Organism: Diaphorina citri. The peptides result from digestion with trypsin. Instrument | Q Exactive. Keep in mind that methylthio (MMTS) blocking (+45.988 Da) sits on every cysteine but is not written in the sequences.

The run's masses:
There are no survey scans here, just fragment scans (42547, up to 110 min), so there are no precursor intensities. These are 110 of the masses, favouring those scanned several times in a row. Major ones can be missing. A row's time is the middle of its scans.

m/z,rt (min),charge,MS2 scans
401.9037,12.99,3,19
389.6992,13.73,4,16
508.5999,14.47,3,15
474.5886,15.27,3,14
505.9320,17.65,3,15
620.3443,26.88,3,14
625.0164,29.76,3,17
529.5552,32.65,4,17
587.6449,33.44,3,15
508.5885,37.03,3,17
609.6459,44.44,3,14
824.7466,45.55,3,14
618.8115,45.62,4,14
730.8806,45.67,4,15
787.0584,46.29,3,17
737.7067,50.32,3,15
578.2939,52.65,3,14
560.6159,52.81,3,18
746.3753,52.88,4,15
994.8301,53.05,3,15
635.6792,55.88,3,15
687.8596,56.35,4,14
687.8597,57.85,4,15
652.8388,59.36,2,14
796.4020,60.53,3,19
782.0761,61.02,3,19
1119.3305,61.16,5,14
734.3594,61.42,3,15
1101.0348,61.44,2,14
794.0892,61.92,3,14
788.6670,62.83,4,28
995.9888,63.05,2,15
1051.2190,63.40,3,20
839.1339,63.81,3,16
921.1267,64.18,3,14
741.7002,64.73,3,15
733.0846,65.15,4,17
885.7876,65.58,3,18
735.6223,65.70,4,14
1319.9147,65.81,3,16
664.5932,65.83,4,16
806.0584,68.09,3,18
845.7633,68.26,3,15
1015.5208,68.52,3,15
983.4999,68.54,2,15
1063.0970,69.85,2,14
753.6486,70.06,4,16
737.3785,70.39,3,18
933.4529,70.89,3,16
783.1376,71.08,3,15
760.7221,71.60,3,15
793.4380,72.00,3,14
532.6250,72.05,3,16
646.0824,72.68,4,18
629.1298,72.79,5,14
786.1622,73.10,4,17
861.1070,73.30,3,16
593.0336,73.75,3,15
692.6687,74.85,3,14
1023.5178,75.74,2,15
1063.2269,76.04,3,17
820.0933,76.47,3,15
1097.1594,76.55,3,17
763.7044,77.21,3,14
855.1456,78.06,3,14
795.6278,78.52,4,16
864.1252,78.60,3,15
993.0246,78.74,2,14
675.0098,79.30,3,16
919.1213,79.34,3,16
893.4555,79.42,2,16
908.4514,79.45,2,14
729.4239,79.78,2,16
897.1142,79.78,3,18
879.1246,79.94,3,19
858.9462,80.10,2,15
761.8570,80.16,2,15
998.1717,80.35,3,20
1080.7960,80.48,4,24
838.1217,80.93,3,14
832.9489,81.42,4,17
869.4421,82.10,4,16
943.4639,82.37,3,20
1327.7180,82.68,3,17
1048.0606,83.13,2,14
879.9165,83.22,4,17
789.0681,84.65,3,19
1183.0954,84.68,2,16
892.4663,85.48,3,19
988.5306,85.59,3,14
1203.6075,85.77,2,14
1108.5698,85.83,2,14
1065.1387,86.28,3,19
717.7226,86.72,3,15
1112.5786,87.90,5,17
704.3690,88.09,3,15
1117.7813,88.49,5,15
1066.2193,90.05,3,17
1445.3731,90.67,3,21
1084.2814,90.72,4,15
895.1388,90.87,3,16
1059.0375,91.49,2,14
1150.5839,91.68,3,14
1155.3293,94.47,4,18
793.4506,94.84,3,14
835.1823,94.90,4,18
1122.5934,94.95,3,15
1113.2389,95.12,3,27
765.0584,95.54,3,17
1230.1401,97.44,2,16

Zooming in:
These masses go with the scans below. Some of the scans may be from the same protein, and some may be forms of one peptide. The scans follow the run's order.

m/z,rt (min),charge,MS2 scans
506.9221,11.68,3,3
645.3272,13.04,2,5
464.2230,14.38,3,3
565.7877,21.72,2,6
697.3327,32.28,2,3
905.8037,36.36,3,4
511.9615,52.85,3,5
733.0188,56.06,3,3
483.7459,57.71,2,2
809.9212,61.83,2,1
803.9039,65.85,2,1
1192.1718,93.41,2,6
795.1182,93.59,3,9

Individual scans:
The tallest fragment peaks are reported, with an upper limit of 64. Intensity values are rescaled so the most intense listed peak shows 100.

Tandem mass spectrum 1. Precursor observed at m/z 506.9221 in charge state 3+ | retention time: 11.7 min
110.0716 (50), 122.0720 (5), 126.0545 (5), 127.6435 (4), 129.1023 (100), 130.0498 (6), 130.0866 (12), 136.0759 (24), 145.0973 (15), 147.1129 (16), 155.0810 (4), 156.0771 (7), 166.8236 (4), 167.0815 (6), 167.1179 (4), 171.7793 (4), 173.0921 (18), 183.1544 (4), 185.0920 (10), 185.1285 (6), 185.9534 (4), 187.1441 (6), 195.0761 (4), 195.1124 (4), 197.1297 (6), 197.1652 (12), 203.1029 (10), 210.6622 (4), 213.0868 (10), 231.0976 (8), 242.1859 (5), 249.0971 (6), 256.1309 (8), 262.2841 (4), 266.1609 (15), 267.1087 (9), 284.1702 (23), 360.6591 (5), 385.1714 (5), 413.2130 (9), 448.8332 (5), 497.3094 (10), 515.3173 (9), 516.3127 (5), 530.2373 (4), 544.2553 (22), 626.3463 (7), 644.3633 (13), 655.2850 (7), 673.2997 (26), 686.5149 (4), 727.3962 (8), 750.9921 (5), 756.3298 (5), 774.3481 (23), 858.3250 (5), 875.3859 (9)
Top candidate: KITATETTEMEHK
Probability correct: 99%
Lower-ranked matches: n/a
Labelled peaks: 110.0716 -> imm(H), 129.1023 -> y1-H2O, 130.0866 -> y1-NH3, 145.0973 -> int TA-CO, 147.1129 -> y1, 155.0810 -> int TA-H2O, 173.0921 -> int TA, 185.0920 -> int TT-H2O, 203.1029 -> int TT, 213.0868 -> int TE-H2O, 231.0976 -> int TE, 242.1859 -> b2, 249.0971 -> int EH-H2O, 266.1609 -> y2-H2O, 267.1087 -> int EH, 284.1702 -> y2, 413.2130 -> y3, 497.3094 -> b5-H2O, 515.3173 -> b5, 544.2553 -> y4, 626.3463 -> b6-H2O, 644.3633 -> b6, 655.2850 -> y5-H2O, 673.2997 -> y5, 727.3962 -> b7-H2O, 756.3298 -> y6-H2O, 774.3481 -> y6, 875.3859 -> y7

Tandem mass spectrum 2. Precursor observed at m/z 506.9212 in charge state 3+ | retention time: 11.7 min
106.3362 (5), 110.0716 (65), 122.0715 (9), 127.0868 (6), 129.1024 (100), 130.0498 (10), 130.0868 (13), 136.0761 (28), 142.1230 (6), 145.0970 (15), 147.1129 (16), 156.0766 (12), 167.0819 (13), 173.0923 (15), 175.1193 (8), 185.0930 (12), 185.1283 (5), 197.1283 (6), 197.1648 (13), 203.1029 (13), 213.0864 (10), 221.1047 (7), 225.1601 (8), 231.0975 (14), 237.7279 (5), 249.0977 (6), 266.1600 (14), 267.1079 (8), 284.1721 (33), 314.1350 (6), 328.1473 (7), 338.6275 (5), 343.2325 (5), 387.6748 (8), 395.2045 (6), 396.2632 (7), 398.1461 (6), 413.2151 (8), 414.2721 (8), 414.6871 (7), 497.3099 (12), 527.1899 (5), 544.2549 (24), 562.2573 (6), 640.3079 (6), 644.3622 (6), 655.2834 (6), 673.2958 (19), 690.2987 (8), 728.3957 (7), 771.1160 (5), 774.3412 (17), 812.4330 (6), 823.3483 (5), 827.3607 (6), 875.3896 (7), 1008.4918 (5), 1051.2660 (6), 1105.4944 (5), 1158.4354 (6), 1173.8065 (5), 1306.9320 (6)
The same precursor as scan 1 and at about the same time. The peaks in common include scan 1's b6, y1, y2, y3, y4, y5, y6 and y7.
Top candidate: KITATETTEMEHK
Probability correct: 99%
Lower-ranked matches: n/a
Labelled peaks: 110.0716 -> imm(H), 129.1024 -> y1-H2O, 130.0868 -> y1-NH3, 147.1129 -> y1, 225.1601 -> b2-NH3, 266.1600 -> y2-H2O, 284.1721 -> y2, 328.1473 -> y5-H2O 2+, 343.2325 -> b3, 387.6748 -> y6 2+, 395.2045 -> y3-H2O, 396.2632 -> b4-H2O, 398.1461 -> int MEH, 413.2151 -> y3, 414.2721 -> b4, 497.3099 -> b5-H2O, 527.1899 -> int EMEH, 544.2549 -> y4, 644.3622 -> b6, 655.2834 -> y5-H2O, 673.2958 -> y5, 774.3412 -> y6, 875.3896 -> y7, 1105.4944 -> y9

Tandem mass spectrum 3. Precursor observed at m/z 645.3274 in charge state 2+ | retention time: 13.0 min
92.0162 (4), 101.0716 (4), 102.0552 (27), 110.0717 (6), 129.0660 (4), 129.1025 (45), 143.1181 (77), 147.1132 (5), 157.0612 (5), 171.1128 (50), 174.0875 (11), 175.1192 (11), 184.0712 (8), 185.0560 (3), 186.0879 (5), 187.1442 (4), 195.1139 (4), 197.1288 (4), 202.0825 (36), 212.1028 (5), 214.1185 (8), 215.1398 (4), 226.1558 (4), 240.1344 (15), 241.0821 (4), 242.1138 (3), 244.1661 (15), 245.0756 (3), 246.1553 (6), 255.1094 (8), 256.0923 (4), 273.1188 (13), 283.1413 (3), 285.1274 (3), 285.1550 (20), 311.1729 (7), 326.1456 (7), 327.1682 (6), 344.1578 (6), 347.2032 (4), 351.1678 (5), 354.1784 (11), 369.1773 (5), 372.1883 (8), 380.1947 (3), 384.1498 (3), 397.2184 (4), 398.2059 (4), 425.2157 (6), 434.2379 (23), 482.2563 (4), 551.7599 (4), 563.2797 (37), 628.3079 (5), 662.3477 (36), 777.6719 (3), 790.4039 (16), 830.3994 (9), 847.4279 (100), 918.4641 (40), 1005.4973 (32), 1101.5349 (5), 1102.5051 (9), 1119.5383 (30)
Top candidate: AVNSAGQVESTAR
Probability correct: 99%
Lower-ranked matches: n/a
Labelled peaks: 101.0716 -> imm(Q), 102.0552 -> imm(E), 129.0660 -> int AG, 143.1181 -> a2, 171.1128 -> b2, 174.0875 -> int NS-CO, 175.1192 -> y1, 184.0712 -> int NS-H2O, 186.0879 -> int GQ, 202.0825 -> int NS, 214.1185 -> int VN, 246.1553 -> y2, 255.1094 -> int NSA-H2O, 273.1188 -> int NSA, 285.1550 -> b3, 344.1578 -> int SAGQ, 347.2032 -> y3, 354.1784 -> b4-H2O, 372.1883 -> b4, 425.2157 -> b5-H2O, 434.2379 -> y4, 551.7599 -> y11-NH3 2+, 563.2797 -> y5, 628.3079 -> b7, 662.3477 -> y6, 790.4039 -> y7, 830.3994 -> y8-NH3, 847.4279 -> y8, 918.4641 -> y9, 1005.4973 -> y10, 1101.5349 -> y11-H2O, 1102.5051 -> y11-NH3, 1119.5383 -> y11

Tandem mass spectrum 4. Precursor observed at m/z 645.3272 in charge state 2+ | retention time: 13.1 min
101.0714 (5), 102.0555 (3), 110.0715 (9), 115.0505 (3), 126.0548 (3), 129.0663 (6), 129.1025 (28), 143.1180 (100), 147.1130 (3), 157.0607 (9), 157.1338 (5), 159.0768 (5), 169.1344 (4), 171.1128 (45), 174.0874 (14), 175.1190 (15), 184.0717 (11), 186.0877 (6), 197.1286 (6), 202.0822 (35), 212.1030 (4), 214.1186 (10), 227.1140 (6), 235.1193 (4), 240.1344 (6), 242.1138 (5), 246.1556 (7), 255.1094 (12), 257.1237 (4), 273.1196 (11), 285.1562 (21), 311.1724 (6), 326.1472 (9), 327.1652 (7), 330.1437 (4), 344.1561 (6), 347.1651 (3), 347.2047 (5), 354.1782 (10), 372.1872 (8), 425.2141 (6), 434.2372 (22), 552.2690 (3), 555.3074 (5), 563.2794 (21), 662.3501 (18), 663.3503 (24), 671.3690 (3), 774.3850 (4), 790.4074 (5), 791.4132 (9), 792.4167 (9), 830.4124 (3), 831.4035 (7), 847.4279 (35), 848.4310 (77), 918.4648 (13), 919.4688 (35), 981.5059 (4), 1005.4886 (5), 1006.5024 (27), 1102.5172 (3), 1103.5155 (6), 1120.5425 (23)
Same precursor as scan 3 and at about the same time. Recurring here: that scan's y3, y4, y5, y6, y7, y8, y9 and y10.
Top candidate: AVNSAGQVESTAR
Probability correct: 99%
Lower-ranked matches: n/a
Labelled peaks: 101.0714 -> imm(Q), 102.0555 -> imm(E), 129.0663 -> int AG, 143.1180 -> a2, 159.0768 -> int SA, 171.1128 -> b2, 174.0874 -> int NS-CO, 175.1190 -> y1, 184.0717 -> int NS-H2O, 186.0877 -> int GQ, 202.0822 -> int NS, 214.1186 -> int VN, 246.1556 -> y2, 255.1094 -> int NSA-H2O, 257.1237 -> int AGQ, 273.1196 -> int NSA, 285.1562 -> b3, 330.1437 -> int NSAG, 344.1561 -> int SAGQ, 347.2047 -> y3, 354.1782 -> b4-H2O, 372.1872 -> b4, 425.2141 -> b5-H2O, 434.2372 -> y4, 563.2794 -> y5, 662.3501 -> y6, 790.4074 -> y7, 847.4279 -> y8, 918.4648 -> y9, 1005.4886 -> y10, 1102.5172 -> y11-NH3

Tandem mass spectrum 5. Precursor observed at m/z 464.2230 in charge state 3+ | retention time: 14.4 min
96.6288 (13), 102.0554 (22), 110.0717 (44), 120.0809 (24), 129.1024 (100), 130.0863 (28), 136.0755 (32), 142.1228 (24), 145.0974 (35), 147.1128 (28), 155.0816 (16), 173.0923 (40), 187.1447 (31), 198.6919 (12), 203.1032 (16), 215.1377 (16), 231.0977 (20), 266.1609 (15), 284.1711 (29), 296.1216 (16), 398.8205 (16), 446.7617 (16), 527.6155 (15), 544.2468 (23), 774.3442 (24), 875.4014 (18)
Relative to scan 2, this peptide measures about 128.09 Da lighter. Shared peaks include that scan's y1, y2, y4, y6 and y7. Shifted by that mass: scan 2's b3 to 215.1377 (b2 here).
Top candidate: ITATETTEMEHK
Probability correct: 99%
Lower-ranked matches: n/a
Labelled peaks: 102.0554 -> imm(E), 110.0717 -> imm(H), 129.1024 -> y1-H2O, 130.0863 -> y1-NH3, 147.1128 -> y1, 187.1447 -> a2, 215.1377 -> b2, 266.1609 -> y2-H2O, 284.1711 -> y2, 544.2468 -> y4, 774.3442 -> y6, 875.4014 -> y7

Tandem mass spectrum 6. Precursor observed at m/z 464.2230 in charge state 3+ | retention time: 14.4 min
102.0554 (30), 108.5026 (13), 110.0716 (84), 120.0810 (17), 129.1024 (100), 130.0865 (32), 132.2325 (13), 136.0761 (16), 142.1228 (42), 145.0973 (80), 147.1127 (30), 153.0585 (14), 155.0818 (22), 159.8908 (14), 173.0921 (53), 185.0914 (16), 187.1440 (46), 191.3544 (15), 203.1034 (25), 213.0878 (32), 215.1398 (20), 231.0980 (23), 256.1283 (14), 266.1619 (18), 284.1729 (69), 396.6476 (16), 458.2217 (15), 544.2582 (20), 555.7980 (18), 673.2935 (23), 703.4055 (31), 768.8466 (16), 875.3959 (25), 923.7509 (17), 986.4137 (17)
The same precursor as scan 5 and at about the same time. Recurring here: scan 5's b2, y1, y2, y4 and y7.
Top candidate: ITATETTEMEHK
Probability correct: 99%
Lower-ranked matches: n/a
Labelled peaks: 102.0554 -> imm(E), 110.0716 -> imm(H), 129.1024 -> y1-H2O, 130.0865 -> y1-NH3, 147.1127 -> y1, 187.1440 -> a2, 215.1398 -> b2, 266.1619 -> y2-H2O, 284.1729 -> y2, 458.2217 -> precursor-H2O 3+, 544.2582 -> y4, 673.2935 -> y5, 875.3959 -> y7

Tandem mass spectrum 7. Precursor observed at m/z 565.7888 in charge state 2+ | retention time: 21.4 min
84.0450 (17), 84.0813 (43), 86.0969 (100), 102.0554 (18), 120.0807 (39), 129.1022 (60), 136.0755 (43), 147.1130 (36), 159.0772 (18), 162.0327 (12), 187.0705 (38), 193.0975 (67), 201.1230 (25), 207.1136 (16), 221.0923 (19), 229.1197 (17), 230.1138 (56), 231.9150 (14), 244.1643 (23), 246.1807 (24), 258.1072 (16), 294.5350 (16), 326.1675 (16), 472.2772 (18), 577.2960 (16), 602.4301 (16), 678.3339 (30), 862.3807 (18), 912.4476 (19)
Top candidate: unidentified

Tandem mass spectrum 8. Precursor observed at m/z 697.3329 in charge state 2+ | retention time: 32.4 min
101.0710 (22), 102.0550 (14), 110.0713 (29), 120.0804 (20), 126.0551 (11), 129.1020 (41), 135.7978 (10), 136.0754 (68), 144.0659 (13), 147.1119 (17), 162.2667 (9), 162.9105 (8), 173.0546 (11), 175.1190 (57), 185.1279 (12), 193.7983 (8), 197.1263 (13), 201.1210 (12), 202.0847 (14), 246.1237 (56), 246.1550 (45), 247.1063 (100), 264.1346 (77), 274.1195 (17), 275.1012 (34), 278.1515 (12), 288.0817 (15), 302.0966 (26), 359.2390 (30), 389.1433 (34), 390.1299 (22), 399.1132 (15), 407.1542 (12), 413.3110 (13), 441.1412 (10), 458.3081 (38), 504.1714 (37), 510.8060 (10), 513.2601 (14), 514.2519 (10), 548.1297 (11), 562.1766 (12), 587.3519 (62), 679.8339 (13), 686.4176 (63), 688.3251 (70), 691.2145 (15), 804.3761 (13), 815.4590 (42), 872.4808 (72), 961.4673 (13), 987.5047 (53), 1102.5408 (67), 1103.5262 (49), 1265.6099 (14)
Top candidate: QYDN[Deamidated]GEVEVIAR
Probability correct: 99%
Lower-ranked matches: n/a
Labelled peaks: 101.0710 -> a1, 102.0550 -> imm(E), 136.0754 -> imm(Y), 173.0546 -> int N[Deamidated]G, 175.1190 -> y1, 185.1279 -> int IA, 246.1550 -> y2, 264.1346 -> a2, 274.1195 -> b2-H2O, 275.1012 -> b2-NH3, 288.0817 -> int DN[Deamidated]G, 302.0966 -> int N[Deamidated]GE, 359.2390 -> y3, 389.1433 -> b3-H2O, 390.1299 -> b3-NH3, 407.1542 -> b3, 458.3081 -> y4, 504.1714 -> b4-H2O, 562.1766 -> b5-NH3, 587.3519 -> y5, 686.4176 -> y6, 688.3251 -> precursor-H2O 2+, 691.2145 -> b6-NH3, 815.4590 -> y7, 872.4808 -> y8, 987.5047 -> y9, 1102.5408 -> y10, 1265.6099 -> y11

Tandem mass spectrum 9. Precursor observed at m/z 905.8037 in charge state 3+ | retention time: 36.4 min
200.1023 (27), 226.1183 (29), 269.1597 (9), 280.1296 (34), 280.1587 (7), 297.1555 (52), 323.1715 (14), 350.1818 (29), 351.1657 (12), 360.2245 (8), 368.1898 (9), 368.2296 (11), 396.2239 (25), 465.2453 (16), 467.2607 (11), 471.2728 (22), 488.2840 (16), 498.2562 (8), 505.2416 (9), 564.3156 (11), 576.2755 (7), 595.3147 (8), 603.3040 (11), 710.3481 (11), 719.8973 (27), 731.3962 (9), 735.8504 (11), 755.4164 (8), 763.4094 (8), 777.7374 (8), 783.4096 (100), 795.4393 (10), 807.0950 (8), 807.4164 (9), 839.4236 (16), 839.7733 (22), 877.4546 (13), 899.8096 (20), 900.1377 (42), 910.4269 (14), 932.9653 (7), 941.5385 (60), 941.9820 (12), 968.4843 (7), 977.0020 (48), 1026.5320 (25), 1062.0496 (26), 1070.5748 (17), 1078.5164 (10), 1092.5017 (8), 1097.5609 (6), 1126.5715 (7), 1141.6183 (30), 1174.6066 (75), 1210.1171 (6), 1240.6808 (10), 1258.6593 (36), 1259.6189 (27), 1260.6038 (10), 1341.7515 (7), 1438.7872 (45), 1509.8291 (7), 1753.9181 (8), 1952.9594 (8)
Top candidate: QAPAPGAAVAQDEAPTVAEPLKDQNVK
Probability correct: 99%
Lower-ranked matches: n/a
Labelled peaks: 200.1023 -> b2, 226.1183 -> int APG, 269.1597 -> a3, 280.1296 -> b3-NH3, 297.1555 -> b3, 323.1715 -> int PAPG, 350.1818 -> b4-H2O, 351.1657 -> b4-NH3, 360.2245 -> y3, 368.1898 -> b4, 396.2239 -> int PGAAV, 465.2453 -> b5, 467.2607 -> int PGAAVA, 471.2728 -> y8 2+, 488.2840 -> y4, 498.2562 -> int PTVAE, 505.2416 -> b6-NH3, 576.2755 -> b7-NH3, 603.3040 -> y5, 719.8973 -> y13 2+, 731.3962 -> y6, 755.4164 -> y14 2+, 763.4094 -> b9, 877.4546 -> y16 2+, 899.8096 -> precursor-H2O 3+, 900.1377 -> precursor-NH3 3+, 932.9653 -> y17-NH3 2+, 941.5385 -> y8, 968.4843 -> y18-NH3 2+, 977.0020 -> y18 2+, 1026.5320 -> y19 2+, 1062.0496 -> y20 2+, 1070.5748 -> y9, 1097.5609 -> y21 2+, 1141.6183 -> y10, 1174.6066 -> y23 2+, 1210.1171 -> y24 2+, 1240.6808 -> y11, 1258.6593 -> y25 2+, 1259.6189 -> b14-H2O, 1260.6038 -> b14-NH3, 1341.7515 -> y12, 1438.7872 -> y13, 1509.8291 -> y14, 1753.9181 -> y16, 1952.9594 -> y18

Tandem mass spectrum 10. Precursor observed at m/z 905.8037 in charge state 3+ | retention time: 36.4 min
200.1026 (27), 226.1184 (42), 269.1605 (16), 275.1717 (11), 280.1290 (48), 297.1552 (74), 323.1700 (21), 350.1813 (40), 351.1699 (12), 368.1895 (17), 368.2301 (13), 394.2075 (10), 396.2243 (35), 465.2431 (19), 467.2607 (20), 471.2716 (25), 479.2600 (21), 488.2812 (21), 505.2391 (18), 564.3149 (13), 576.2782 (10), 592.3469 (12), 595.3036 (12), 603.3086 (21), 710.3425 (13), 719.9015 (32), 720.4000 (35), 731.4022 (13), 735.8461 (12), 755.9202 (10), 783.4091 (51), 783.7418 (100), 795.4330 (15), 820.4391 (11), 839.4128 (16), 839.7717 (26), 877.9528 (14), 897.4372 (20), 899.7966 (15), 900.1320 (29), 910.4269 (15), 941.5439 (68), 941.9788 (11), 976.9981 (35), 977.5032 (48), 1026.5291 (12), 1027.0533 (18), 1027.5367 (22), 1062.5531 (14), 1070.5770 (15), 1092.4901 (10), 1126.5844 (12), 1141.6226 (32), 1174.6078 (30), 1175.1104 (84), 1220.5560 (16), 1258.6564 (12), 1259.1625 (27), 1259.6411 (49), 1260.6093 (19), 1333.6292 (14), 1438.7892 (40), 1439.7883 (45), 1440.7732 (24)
The same precursor as scan 9 and at about the same time. Recurring here: that scan's y9, y10, y13, y13 2+, y18 2+, y19 2+, y23 2+ and y25 2+.
Top candidate: QAPAPGAAVAQDEAPTVAEPLKDQNVK
Probability correct: 99%
Lower-ranked matches: n/a
Labelled peaks: 200.1026 -> b2, 226.1184 -> int APG, 269.1605 -> a3, 280.1290 -> b3-NH3, 297.1552 -> b3, 323.1700 -> int PAPG, 350.1813 -> b4-H2O, 351.1699 -> b4-NH3, 368.1895 -> b4, 394.2075 -> int PAPGA, 396.2243 -> int PGAAV, 465.2431 -> b5, 467.2607 -> int PGAAVA, 471.2716 -> y8 2+, 488.2812 -> y4, 505.2391 -> b6-NH3, 576.2782 -> b7-NH3, 595.3036 -> int PTVAEP, 603.3086 -> y5, 719.9015 -> y13 2+, 731.4022 -> y6, 899.7966 -> precursor-H2O 3+, 900.1320 -> precursor-NH3 3+, 941.5439 -> y8, 976.9981 -> y18 2+, 977.5032 -> y18 2+ M+1, 1026.5291 -> y19 2+, 1070.5770 -> y9, 1141.6226 -> y10, 1174.6078 -> y23 2+, 1258.6564 -> y25 2+, 1259.1625 -> y25 2+ M+1, 1438.7892 -> y13, 1439.7883 -> y13 M+1
Another precursor seems to contribute: EIVHIQAGQCGNQIGAK [z=2] - 275.1717 -> y3, 479.2600 -> b4, 592.3469 -> b5, 720.4000 -> b6, 1092.4901 -> y11, 1220.5560 -> y12, 1333.6292 -> y13

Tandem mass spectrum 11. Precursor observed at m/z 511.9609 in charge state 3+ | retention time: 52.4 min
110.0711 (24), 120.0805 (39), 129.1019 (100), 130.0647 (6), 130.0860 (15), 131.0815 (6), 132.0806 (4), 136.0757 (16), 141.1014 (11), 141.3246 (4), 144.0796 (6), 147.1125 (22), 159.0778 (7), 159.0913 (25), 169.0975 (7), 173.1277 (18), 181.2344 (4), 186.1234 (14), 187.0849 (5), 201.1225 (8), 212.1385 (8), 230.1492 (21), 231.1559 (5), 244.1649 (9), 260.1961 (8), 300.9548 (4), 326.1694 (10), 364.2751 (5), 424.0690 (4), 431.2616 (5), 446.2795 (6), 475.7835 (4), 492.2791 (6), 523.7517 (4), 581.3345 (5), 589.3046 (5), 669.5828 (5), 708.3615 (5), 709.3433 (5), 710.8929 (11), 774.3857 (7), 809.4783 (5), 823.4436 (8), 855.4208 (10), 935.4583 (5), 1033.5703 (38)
Top candidate: ISATKPLDVYWLK
Probability correct: 99%
Lower-ranked matches: n/a
Labelled peaks: 129.1019 -> y1-H2O, 130.0860 -> y1-NH3, 136.0757 -> imm(Y), 147.1125 -> y1, 159.0913 -> imm(W), 173.1277 -> a2, 201.1225 -> b2, 244.1649 -> a3, 260.1961 -> y2, 326.1694 -> int PLD, 446.2795 -> y3, 581.3345 -> y9 2+, 710.8929 -> y12 2+, 774.3857 -> int PLDVYW, 1033.5703 -> y8

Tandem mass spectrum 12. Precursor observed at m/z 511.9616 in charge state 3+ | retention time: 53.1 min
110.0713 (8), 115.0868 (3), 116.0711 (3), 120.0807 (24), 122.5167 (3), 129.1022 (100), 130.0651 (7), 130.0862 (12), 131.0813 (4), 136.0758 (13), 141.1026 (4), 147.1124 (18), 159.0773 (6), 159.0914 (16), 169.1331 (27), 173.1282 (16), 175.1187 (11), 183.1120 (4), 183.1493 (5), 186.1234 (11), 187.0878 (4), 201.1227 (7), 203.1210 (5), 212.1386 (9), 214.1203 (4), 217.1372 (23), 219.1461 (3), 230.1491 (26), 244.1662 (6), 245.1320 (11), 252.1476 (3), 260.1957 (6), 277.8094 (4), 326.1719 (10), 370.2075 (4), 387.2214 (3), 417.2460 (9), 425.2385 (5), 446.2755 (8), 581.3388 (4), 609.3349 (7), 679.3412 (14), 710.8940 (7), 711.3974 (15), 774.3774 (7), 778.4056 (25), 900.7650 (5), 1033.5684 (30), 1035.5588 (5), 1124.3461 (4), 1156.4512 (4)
Same precursor as scan 11. Recurring here: scan 11's b2, y1, y2, y3, y8, y9 2+ and y12 2+.
Top candidate: ISATKPLDVYWLK
Probability correct: 99%
Lower-ranked matches: n/a
Labelled peaks: 129.1022 -> y1-H2O, 130.0862 -> y1-NH3, 136.0758 -> imm(Y), 147.1124 -> y1, 159.0914 -> imm(W), 173.1282 -> a2, 183.1120 -> b2-H2O, 201.1227 -> b2, 244.1662 -> a3, 260.1957 -> y2, 326.1719 -> int PLD, 425.2385 -> int PLDV, 446.2755 -> y3, 581.3388 -> y9 2+, 609.3349 -> y4, 710.8940 -> y12 2+, 774.3774 -> int PLDVYW, 1033.5684 -> y8

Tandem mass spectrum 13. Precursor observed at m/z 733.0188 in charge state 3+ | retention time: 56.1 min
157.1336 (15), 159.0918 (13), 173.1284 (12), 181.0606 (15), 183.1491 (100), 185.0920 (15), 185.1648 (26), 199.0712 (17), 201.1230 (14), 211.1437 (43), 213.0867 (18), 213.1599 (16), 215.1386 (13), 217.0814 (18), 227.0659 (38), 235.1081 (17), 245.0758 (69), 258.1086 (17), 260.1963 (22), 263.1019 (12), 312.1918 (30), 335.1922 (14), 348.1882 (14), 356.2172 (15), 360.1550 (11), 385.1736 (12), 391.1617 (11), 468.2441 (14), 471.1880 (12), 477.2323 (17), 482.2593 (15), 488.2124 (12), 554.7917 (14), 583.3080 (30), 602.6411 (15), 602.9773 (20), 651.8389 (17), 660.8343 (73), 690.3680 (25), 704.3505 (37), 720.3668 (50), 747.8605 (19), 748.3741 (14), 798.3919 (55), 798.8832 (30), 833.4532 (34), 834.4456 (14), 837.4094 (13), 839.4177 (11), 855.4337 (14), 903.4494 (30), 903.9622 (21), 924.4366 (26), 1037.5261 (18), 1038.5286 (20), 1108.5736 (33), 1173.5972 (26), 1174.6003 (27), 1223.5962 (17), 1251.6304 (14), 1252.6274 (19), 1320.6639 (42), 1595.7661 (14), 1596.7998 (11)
Top candidate: EDFPITSSPDFQIHTFSTK
Probability correct: 99%
Lower-ranked matches: n/a
Labelled peaks: 159.0918 -> y3-H2O 2+, 183.1491 -> int PI-CO, 185.0920 -> int SP, 211.1437 -> int PI, 213.0867 -> int PD, 215.1386 -> int IT, 217.0814 -> a2, 227.0659 -> b2-H2O, 235.1081 -> int FS, 245.0758 -> b2, 263.1019 -> int DF, 312.1918 -> int PIT, 335.1922 -> y3, 360.1550 -> int DFP, 391.1617 -> int DFQ, 471.1880 -> b4-H2O, 482.2593 -> y4, 488.2124 -> int PDFQ, 554.7917 -> y9 2+, 583.3080 -> y5, 602.6411 -> y16 3+, 602.9773 -> y16 3+ M+1, 651.8389 -> y11-H2O 2+, 660.8343 -> y11 2+, 704.3505 -> y12 2+, 720.3668 -> y6, 747.8605 -> y13 2+, 798.3919 -> y14 2+, 798.8832 -> b14-H2O 2+, 833.4532 -> y7, 903.4494 -> y16 2+, 1108.5736 -> y9, 1223.5962 -> y10, 1320.6639 -> y11, 1595.7661 -> y14

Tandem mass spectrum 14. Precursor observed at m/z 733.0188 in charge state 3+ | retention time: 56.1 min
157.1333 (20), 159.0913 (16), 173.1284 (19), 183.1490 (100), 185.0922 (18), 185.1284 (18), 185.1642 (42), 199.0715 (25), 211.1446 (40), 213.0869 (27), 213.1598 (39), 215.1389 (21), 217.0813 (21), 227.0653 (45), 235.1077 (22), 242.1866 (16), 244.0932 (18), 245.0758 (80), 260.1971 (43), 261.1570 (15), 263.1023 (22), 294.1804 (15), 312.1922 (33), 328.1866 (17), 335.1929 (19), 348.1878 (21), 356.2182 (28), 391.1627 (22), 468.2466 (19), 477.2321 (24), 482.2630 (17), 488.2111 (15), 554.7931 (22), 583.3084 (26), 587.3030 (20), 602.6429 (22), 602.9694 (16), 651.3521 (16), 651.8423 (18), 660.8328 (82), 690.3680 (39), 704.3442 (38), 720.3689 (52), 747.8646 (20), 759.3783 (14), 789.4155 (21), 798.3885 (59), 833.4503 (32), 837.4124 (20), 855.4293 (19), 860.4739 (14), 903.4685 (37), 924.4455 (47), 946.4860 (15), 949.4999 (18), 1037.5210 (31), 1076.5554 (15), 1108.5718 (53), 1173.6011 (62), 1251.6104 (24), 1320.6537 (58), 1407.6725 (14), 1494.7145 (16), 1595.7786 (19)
Same precursor as scan 13 and at about the same time. Recurring here: that scan's y11, y11 2+, y12 2+, y13 2+, y14, y14 2+, y16 2+ and y16 3+.
Top candidate: EDFPITSSPDFQIHTFSTK
Probability correct: 99%
Lower-ranked matches: n/a
Labelled peaks: 217.0813 -> a2, 227.0653 -> b2-H2O, 245.0758 -> b2, 294.1804 -> int PIT-H2O, 312.1922 -> int PIT, 335.1929 -> y3, 391.1627 -> int DFQ, 482.2630 -> y4, 488.2111 -> int PDFQ, 554.7931 -> y9 2+, 583.3084 -> y5, 602.6429 -> y16 3+, 660.8328 -> y11 2+, 704.3442 -> y12 2+, 720.3689 -> y6, 747.8646 -> y13 2+, 798.3885 -> y14 2+, 833.4503 -> y7, 903.4685 -> y16 2+, 1108.5718 -> y9, 1320.6537 -> y11, 1407.6725 -> y12, 1494.7145 -> y13, 1595.7786 -> y14

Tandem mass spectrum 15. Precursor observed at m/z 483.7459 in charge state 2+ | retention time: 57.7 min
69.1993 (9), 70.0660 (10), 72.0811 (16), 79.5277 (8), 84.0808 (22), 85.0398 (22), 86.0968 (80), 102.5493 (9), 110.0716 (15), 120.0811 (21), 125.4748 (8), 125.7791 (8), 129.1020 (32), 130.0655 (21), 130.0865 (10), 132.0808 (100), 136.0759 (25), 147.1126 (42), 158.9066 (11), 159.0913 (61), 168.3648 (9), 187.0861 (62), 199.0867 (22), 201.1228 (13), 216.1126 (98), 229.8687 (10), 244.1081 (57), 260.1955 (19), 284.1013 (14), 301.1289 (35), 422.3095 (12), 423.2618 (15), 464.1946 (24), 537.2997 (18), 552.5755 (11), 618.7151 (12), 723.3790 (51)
Top candidate: GWWNYLK
Probability correct: 99%
Lower-ranked matches: n/a
Labelled peaks: 84.0808 -> imm(K-NH3), 86.0968 -> imm(L/I), 129.1020 -> y1-H2O, 130.0865 -> y1-NH3, 136.0759 -> imm(Y), 147.1126 -> y1, 159.0913 -> imm(W), 216.1126 -> a2, 244.1081 -> b2, 260.1955 -> y2, 301.1289 -> int WN, 423.2618 -> y3, 464.1946 -> int WNY, 537.2997 -> y4, 723.3790 -> y5

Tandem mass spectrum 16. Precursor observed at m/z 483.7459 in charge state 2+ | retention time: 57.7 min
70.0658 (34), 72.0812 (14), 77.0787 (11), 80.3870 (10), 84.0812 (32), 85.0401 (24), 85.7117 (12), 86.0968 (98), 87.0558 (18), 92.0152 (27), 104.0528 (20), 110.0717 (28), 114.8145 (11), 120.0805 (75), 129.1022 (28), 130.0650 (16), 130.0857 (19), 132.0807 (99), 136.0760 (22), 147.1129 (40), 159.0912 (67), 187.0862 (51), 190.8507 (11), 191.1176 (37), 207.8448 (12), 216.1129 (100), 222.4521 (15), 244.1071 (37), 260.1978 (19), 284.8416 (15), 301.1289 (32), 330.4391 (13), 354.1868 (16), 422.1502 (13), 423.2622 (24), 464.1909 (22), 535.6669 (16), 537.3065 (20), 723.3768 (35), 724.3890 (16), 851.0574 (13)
The same precursor as scan 15 and at about the same time. Shared peaks include scan 15's b2, y1, y2, y3, y4 and y5.
Top candidate: GWWNYLK
Probability correct: 99%
Lower-ranked matches: n/a
Labelled peaks: 84.0812 -> imm(K-NH3), 86.0968 -> imm(L/I), 87.0558 -> imm(N), 129.1022 -> y1-H2O, 130.0857 -> y1-NH3, 136.0760 -> imm(Y), 147.1129 -> y1, 159.0912 -> imm(W), 216.1129 -> a2, 244.1071 -> b2, 260.1978 -> y2, 423.2622 -> y3, 464.1909 -> int WNY, 537.3065 -> y4, 723.3768 -> y5

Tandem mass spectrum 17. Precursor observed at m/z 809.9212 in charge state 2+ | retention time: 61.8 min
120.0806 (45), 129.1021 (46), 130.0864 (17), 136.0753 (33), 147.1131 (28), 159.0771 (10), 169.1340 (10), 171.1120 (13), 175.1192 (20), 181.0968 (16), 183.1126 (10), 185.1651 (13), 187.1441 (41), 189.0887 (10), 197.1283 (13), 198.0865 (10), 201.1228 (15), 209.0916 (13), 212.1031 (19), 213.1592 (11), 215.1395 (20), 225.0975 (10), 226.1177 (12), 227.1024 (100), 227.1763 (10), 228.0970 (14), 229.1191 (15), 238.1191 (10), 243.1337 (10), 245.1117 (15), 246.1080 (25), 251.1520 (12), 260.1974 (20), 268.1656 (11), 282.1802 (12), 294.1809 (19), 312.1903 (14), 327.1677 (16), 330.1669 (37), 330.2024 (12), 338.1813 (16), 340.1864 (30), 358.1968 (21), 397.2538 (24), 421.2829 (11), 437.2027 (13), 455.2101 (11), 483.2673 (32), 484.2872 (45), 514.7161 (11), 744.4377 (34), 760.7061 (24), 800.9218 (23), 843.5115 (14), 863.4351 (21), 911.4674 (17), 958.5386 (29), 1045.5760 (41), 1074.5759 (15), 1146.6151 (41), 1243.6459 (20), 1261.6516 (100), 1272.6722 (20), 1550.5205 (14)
Top candidate: [Acetyl]-TTIDTSDVFLSHLK
Probability correct: 99%
Lower-ranked matches: n/a
Labelled peaks: 120.0806 -> imm(F), 129.1021 -> y1-H2O, 130.0864 -> y1-NH3, 147.1131 -> y1, 183.1126 -> int LS-H2O, 187.1441 -> int TI-CO, 189.0887 -> int TS, 197.1283 -> int TI-H2O, 201.1228 -> int LS, 215.1395 -> int TI, 225.0975 -> int SH, 227.1024 -> b2-H2O, 229.1191 -> int ID, 245.1117 -> b2, 251.1520 -> int HL, 260.1974 -> y2, 330.1669 -> int TID, 330.2024 -> a3, 338.1813 -> int LSH, 340.1864 -> b3-H2O, 358.1968 -> b3, 397.2538 -> y3, 455.2101 -> b4-H2O, 484.2872 -> y4, 744.4377 -> y6, 800.9218 -> precursor-H2O 2+, 843.5115 -> y7, 958.5386 -> y8, 1045.5760 -> y9, 1146.6151 -> y10, 1243.6459 -> y11-H2O, 1261.6516 -> y11

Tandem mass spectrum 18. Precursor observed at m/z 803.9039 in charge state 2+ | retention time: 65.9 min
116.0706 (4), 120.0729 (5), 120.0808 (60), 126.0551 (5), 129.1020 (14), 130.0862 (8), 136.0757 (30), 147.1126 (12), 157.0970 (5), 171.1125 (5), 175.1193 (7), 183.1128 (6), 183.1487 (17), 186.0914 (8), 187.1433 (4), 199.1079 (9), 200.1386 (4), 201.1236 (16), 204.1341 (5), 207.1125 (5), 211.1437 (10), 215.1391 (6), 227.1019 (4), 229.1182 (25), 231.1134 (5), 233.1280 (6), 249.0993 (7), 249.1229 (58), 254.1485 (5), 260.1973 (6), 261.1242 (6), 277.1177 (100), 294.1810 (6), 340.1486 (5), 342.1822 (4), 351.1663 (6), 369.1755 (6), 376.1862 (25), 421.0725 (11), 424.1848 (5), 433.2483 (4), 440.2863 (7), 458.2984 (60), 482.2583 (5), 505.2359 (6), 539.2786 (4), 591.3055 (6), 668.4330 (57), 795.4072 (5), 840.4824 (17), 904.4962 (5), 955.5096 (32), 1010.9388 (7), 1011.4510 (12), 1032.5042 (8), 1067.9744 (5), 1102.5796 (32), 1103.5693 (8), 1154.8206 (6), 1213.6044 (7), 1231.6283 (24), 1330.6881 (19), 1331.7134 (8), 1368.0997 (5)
Top candidate: FEVEFDGDPLPTIK
Probability correct: 99%
Lower-ranked matches: n/a
Labelled peaks: 120.0808 -> imm(F), 129.1020 -> y1-H2O, 130.0862 -> y1-NH3, 147.1126 -> y1, 171.1125 -> int PT-CO, 183.1487 -> int PL-CO, 187.1433 -> int TI-CO, 199.1079 -> int PT, 201.1236 -> int EV-CO, 211.1437 -> int PL, 215.1391 -> int TI, 229.1182 -> int EV, 249.1229 -> a2, 260.1973 -> y2, 277.1177 -> b2, 376.1862 -> b3, 440.2863 -> y4-H2O, 458.2984 -> y4, 668.4330 -> y6, 840.4824 -> y8, 955.5096 -> y9, 1102.5796 -> y10, 1213.6044 -> y11-H2O, 1231.6283 -> y11, 1330.6881 -> y12

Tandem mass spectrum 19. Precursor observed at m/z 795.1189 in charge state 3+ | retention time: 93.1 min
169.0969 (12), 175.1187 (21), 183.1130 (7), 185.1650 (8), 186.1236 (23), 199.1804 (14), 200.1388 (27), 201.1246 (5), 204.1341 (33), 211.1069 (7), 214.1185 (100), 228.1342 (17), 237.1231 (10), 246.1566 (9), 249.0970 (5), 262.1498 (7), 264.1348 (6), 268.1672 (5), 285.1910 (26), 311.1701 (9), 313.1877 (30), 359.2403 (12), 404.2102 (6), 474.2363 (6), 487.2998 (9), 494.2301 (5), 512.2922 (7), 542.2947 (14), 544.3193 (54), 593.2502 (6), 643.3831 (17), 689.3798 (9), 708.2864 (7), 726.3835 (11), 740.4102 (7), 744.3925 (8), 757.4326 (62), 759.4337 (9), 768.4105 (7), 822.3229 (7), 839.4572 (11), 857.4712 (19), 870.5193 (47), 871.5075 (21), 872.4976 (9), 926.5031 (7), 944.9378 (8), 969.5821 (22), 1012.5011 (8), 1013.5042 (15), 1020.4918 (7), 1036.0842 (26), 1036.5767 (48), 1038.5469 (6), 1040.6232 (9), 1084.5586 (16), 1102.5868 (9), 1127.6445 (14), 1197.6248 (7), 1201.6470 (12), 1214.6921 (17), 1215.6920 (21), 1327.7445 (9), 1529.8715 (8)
Top candidate: GGVVPPSFLTTISSAVINVGQLAR
Probability correct: 99%
Lower-ranked matches: n/a
Labelled peaks: 175.1187 -> y1, 183.1130 -> int IS-H2O, 186.1236 -> a3, 200.1388 -> int IN-CO, 201.1246 -> int IS, 214.1185 -> b3, 228.1342 -> int IN, 246.1566 -> y2, 285.1910 -> a4, 313.1877 -> b4, 359.2403 -> y3, 487.2998 -> y4, 512.2922 -> y10-NH3 2+, 542.2947 -> int PPSFL, 544.3193 -> y5, 643.3831 -> y6, 740.4102 -> y7-NH3, 757.4326 -> y7, 870.5193 -> y8, 969.5821 -> y9, 1036.0842 -> y20 2+, 1036.5767 -> y20 2+ M+1, 1038.5469 -> b11-H2O, 1040.6232 -> y10, 1127.6445 -> y11, 1214.6921 -> y12, 1215.6920 -> y12 M+1, 1529.8715 -> y15

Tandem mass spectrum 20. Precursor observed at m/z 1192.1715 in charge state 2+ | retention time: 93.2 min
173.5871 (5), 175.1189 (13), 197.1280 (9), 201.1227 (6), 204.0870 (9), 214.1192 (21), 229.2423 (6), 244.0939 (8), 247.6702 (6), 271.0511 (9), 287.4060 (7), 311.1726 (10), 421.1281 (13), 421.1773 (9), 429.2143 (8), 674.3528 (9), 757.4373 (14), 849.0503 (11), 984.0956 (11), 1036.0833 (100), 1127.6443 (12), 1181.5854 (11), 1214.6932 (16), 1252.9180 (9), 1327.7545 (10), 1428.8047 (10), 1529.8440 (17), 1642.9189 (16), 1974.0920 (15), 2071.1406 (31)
Same neutral mass as scan 19, at another charge and at about the same time. The peaks in common include that scan's b3, y1, y7, y11, y12, y15 and y20 2+.
Top candidate: GGVVPPSFLTTISSAVINVGQLAR
Probability correct: 90%
Lower-ranked matches: n/a
Labelled peaks: 175.1189 -> y1, 197.1280 -> int VP, 201.1227 -> int IS, 214.1192 -> b3, 429.2143 -> int PPSF, 757.4373 -> y7, 1036.0833 -> y20 2+, 1127.6443 -> y11, 1214.6932 -> y12, 1327.7545 -> y13, 1428.8047 -> y14, 1529.8440 -> y15, 1642.9189 -> y16, 1974.0920 -> y19, 2071.1406 -> y20

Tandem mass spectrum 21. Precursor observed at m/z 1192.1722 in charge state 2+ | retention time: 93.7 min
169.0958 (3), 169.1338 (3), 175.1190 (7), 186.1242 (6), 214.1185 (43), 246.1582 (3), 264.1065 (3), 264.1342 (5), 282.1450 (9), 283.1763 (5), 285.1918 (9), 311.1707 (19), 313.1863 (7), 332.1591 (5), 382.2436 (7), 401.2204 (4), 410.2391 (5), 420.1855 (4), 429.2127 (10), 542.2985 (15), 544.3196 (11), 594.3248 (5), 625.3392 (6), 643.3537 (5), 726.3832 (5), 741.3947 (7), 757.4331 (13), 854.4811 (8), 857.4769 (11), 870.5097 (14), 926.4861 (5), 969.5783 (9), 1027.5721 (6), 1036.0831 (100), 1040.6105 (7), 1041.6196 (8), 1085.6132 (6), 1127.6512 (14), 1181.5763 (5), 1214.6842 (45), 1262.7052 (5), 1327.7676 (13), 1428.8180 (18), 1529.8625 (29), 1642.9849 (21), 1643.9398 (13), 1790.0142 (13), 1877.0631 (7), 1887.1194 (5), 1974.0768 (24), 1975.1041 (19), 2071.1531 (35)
Same precursor as scan 20 and at about the same time. Shared peaks include that scan's y7, y11, y12, y13, y14, y15, y20 and y20 2+.
Top candidate: GGVVPPSFLTTISSAVINVGQLAR
Probability correct: 99%
Lower-ranked matches: n/a
Labelled peaks: 175.1190 -> y1, 186.1242 -> a3, 214.1185 -> b3, 246.1582 -> y2, 264.1342 -> int PPS-H2O, 282.1450 -> int PPS, 285.1918 -> a4, 313.1863 -> b4, 332.1591 -> int PSF, 382.2436 -> a5, 410.2391 -> b5, 429.2127 -> int PPSF, 542.2985 -> int PPSFL, 544.3196 -> y5, 594.3248 -> b7, 741.3947 -> b8, 757.4331 -> y7, 854.4811 -> b9, 870.5097 -> y8, 969.5783 -> y9, 1027.5721 -> y20-NH3 2+, 1036.0831 -> y20 2+, 1040.6105 -> y10, 1041.6196 -> y10 M+1, 1085.6132 -> y21 2+, 1127.6512 -> y11, 1214.6842 -> y12, 1327.7676 -> y13, 1428.8180 -> y14, 1529.8625 -> y15, 1790.0142 -> y17, 1877.0631 -> y18, 2071.1531 -> y20

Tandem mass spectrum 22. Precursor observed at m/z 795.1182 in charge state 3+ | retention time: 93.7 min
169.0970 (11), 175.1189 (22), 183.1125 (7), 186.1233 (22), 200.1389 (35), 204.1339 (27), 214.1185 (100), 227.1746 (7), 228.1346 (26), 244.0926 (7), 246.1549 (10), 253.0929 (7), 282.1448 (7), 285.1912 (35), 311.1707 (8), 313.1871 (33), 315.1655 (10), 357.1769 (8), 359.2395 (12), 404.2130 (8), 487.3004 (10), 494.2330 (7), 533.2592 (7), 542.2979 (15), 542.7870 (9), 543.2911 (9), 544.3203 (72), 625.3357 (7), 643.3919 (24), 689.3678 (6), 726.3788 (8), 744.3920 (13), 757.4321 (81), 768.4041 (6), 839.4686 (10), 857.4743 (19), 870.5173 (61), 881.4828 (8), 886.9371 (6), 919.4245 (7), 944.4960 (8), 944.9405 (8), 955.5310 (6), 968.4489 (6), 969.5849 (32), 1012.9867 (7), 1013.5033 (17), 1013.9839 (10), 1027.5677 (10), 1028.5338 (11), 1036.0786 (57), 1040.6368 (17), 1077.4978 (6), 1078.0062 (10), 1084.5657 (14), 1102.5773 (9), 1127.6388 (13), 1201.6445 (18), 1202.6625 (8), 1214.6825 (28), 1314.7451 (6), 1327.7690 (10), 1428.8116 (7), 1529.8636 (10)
The same precursor as scan 19. The peaks in common include that scan's y6, y7, y8, y9, y11, y12, y15 and y20 2+.
Top candidate: GGVVPPSFLTTISSAVINVGQLAR
Probability correct: 99%
Lower-ranked matches: n/a
Labelled peaks: 175.1189 -> y1, 186.1233 -> a3, 214.1185 -> b3, 246.1549 -> y2, 282.1448 -> int PPS, 285.1912 -> a4, 313.1871 -> b4, 359.2395 -> y3, 487.3004 -> y4, 542.2979 -> int PPSFL, 544.3203 -> y5, 643.3919 -> y6, 757.4321 -> y7, 870.5173 -> y8, 955.5310 -> b10, 969.5849 -> y9, 1027.5677 -> y20-NH3 2+, 1036.0786 -> y20 2+, 1127.6388 -> y11, 1214.6825 -> y12, 1327.7690 -> y13, 1428.8116 -> y14, 1529.8636 -> y15
Another precursor seems to contribute: NLEHDIDNIREQLEEEAEGK [z=3] - 204.1339 -> y2, 228.1346 -> b2, 357.1769 -> b3, 404.2130 -> y4, 494.2330 -> b4, 533.2592 -> y5

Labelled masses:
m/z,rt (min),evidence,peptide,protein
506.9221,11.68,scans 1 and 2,KITATETTEMEHK,LOW QUALITY PROTEIN: titin (A0A3Q0IN52)
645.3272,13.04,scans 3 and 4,AVNSAGQVESTAR,LOW QUALITY PROTEIN: titin (A0A3Q0IN52)
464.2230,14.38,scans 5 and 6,ITATETTEMEHK,LOW QUALITY PROTEIN: titin (A0A3Q0IN52)
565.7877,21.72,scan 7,unassigned,-
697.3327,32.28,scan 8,QYDN[Deamidated]GEVEVIAR,LOW QUALITY PROTEIN: titin (A0A3Q0IN52)
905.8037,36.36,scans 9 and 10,QAPAPGAAVAQDEAPTVAEPLKDQNVK,LOW QUALITY PROTEIN: titin (A0A3Q0IN52)
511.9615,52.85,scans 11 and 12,ISATKPLDVYWLK,LOW QUALITY PROTEIN: titin (A0A3Q0IN52)
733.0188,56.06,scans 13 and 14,EDFPITSSPDFQIHTFSTK,LOW QUALITY PROTEIN: titin (A0A3Q0IN52)
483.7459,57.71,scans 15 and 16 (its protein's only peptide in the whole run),GWWNYLK,Uncharacterized protein YMR317W-like (A0A1S3DBQ5) (rests on one peptide)
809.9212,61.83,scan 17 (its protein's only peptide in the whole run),[Acetyl]-TTIDTSDVFLSHLK,Alpha-tocopherol transfer protein (A0A3Q0IY23) (rests on one peptide)
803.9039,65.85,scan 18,FEVEFDGDPLPTIK,LOW QUALITY PROTEIN: titin (A0A3Q0IN52)
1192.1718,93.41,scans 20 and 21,GGVVPPSFLTTISSAVINVGQLAR,LOW QUALITY PROTEIN: titin (A0A3Q0IN52)
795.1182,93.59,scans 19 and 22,GGVVPPSFLTTISSAVINVGQLAR,LOW QUALITY PROTEIN: titin (A0A3Q0IN52)

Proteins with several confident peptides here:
- Scans 1, 2, 3, 4, 5, 6, 8, 9, 10, 11, 12, 13, 14, 18, 19, 20, 21 and 22: 9 peptides of LOW QUALITY PROTEIN: titin (LOC103524768, A0A3Q0IN52). These scans cover residues 4198-4209, 4250-4262, 4322-4335, 4339-4357, 4401-4424, 4429-4441, 4504-4530 and 4600-4612 of its 4619 residues.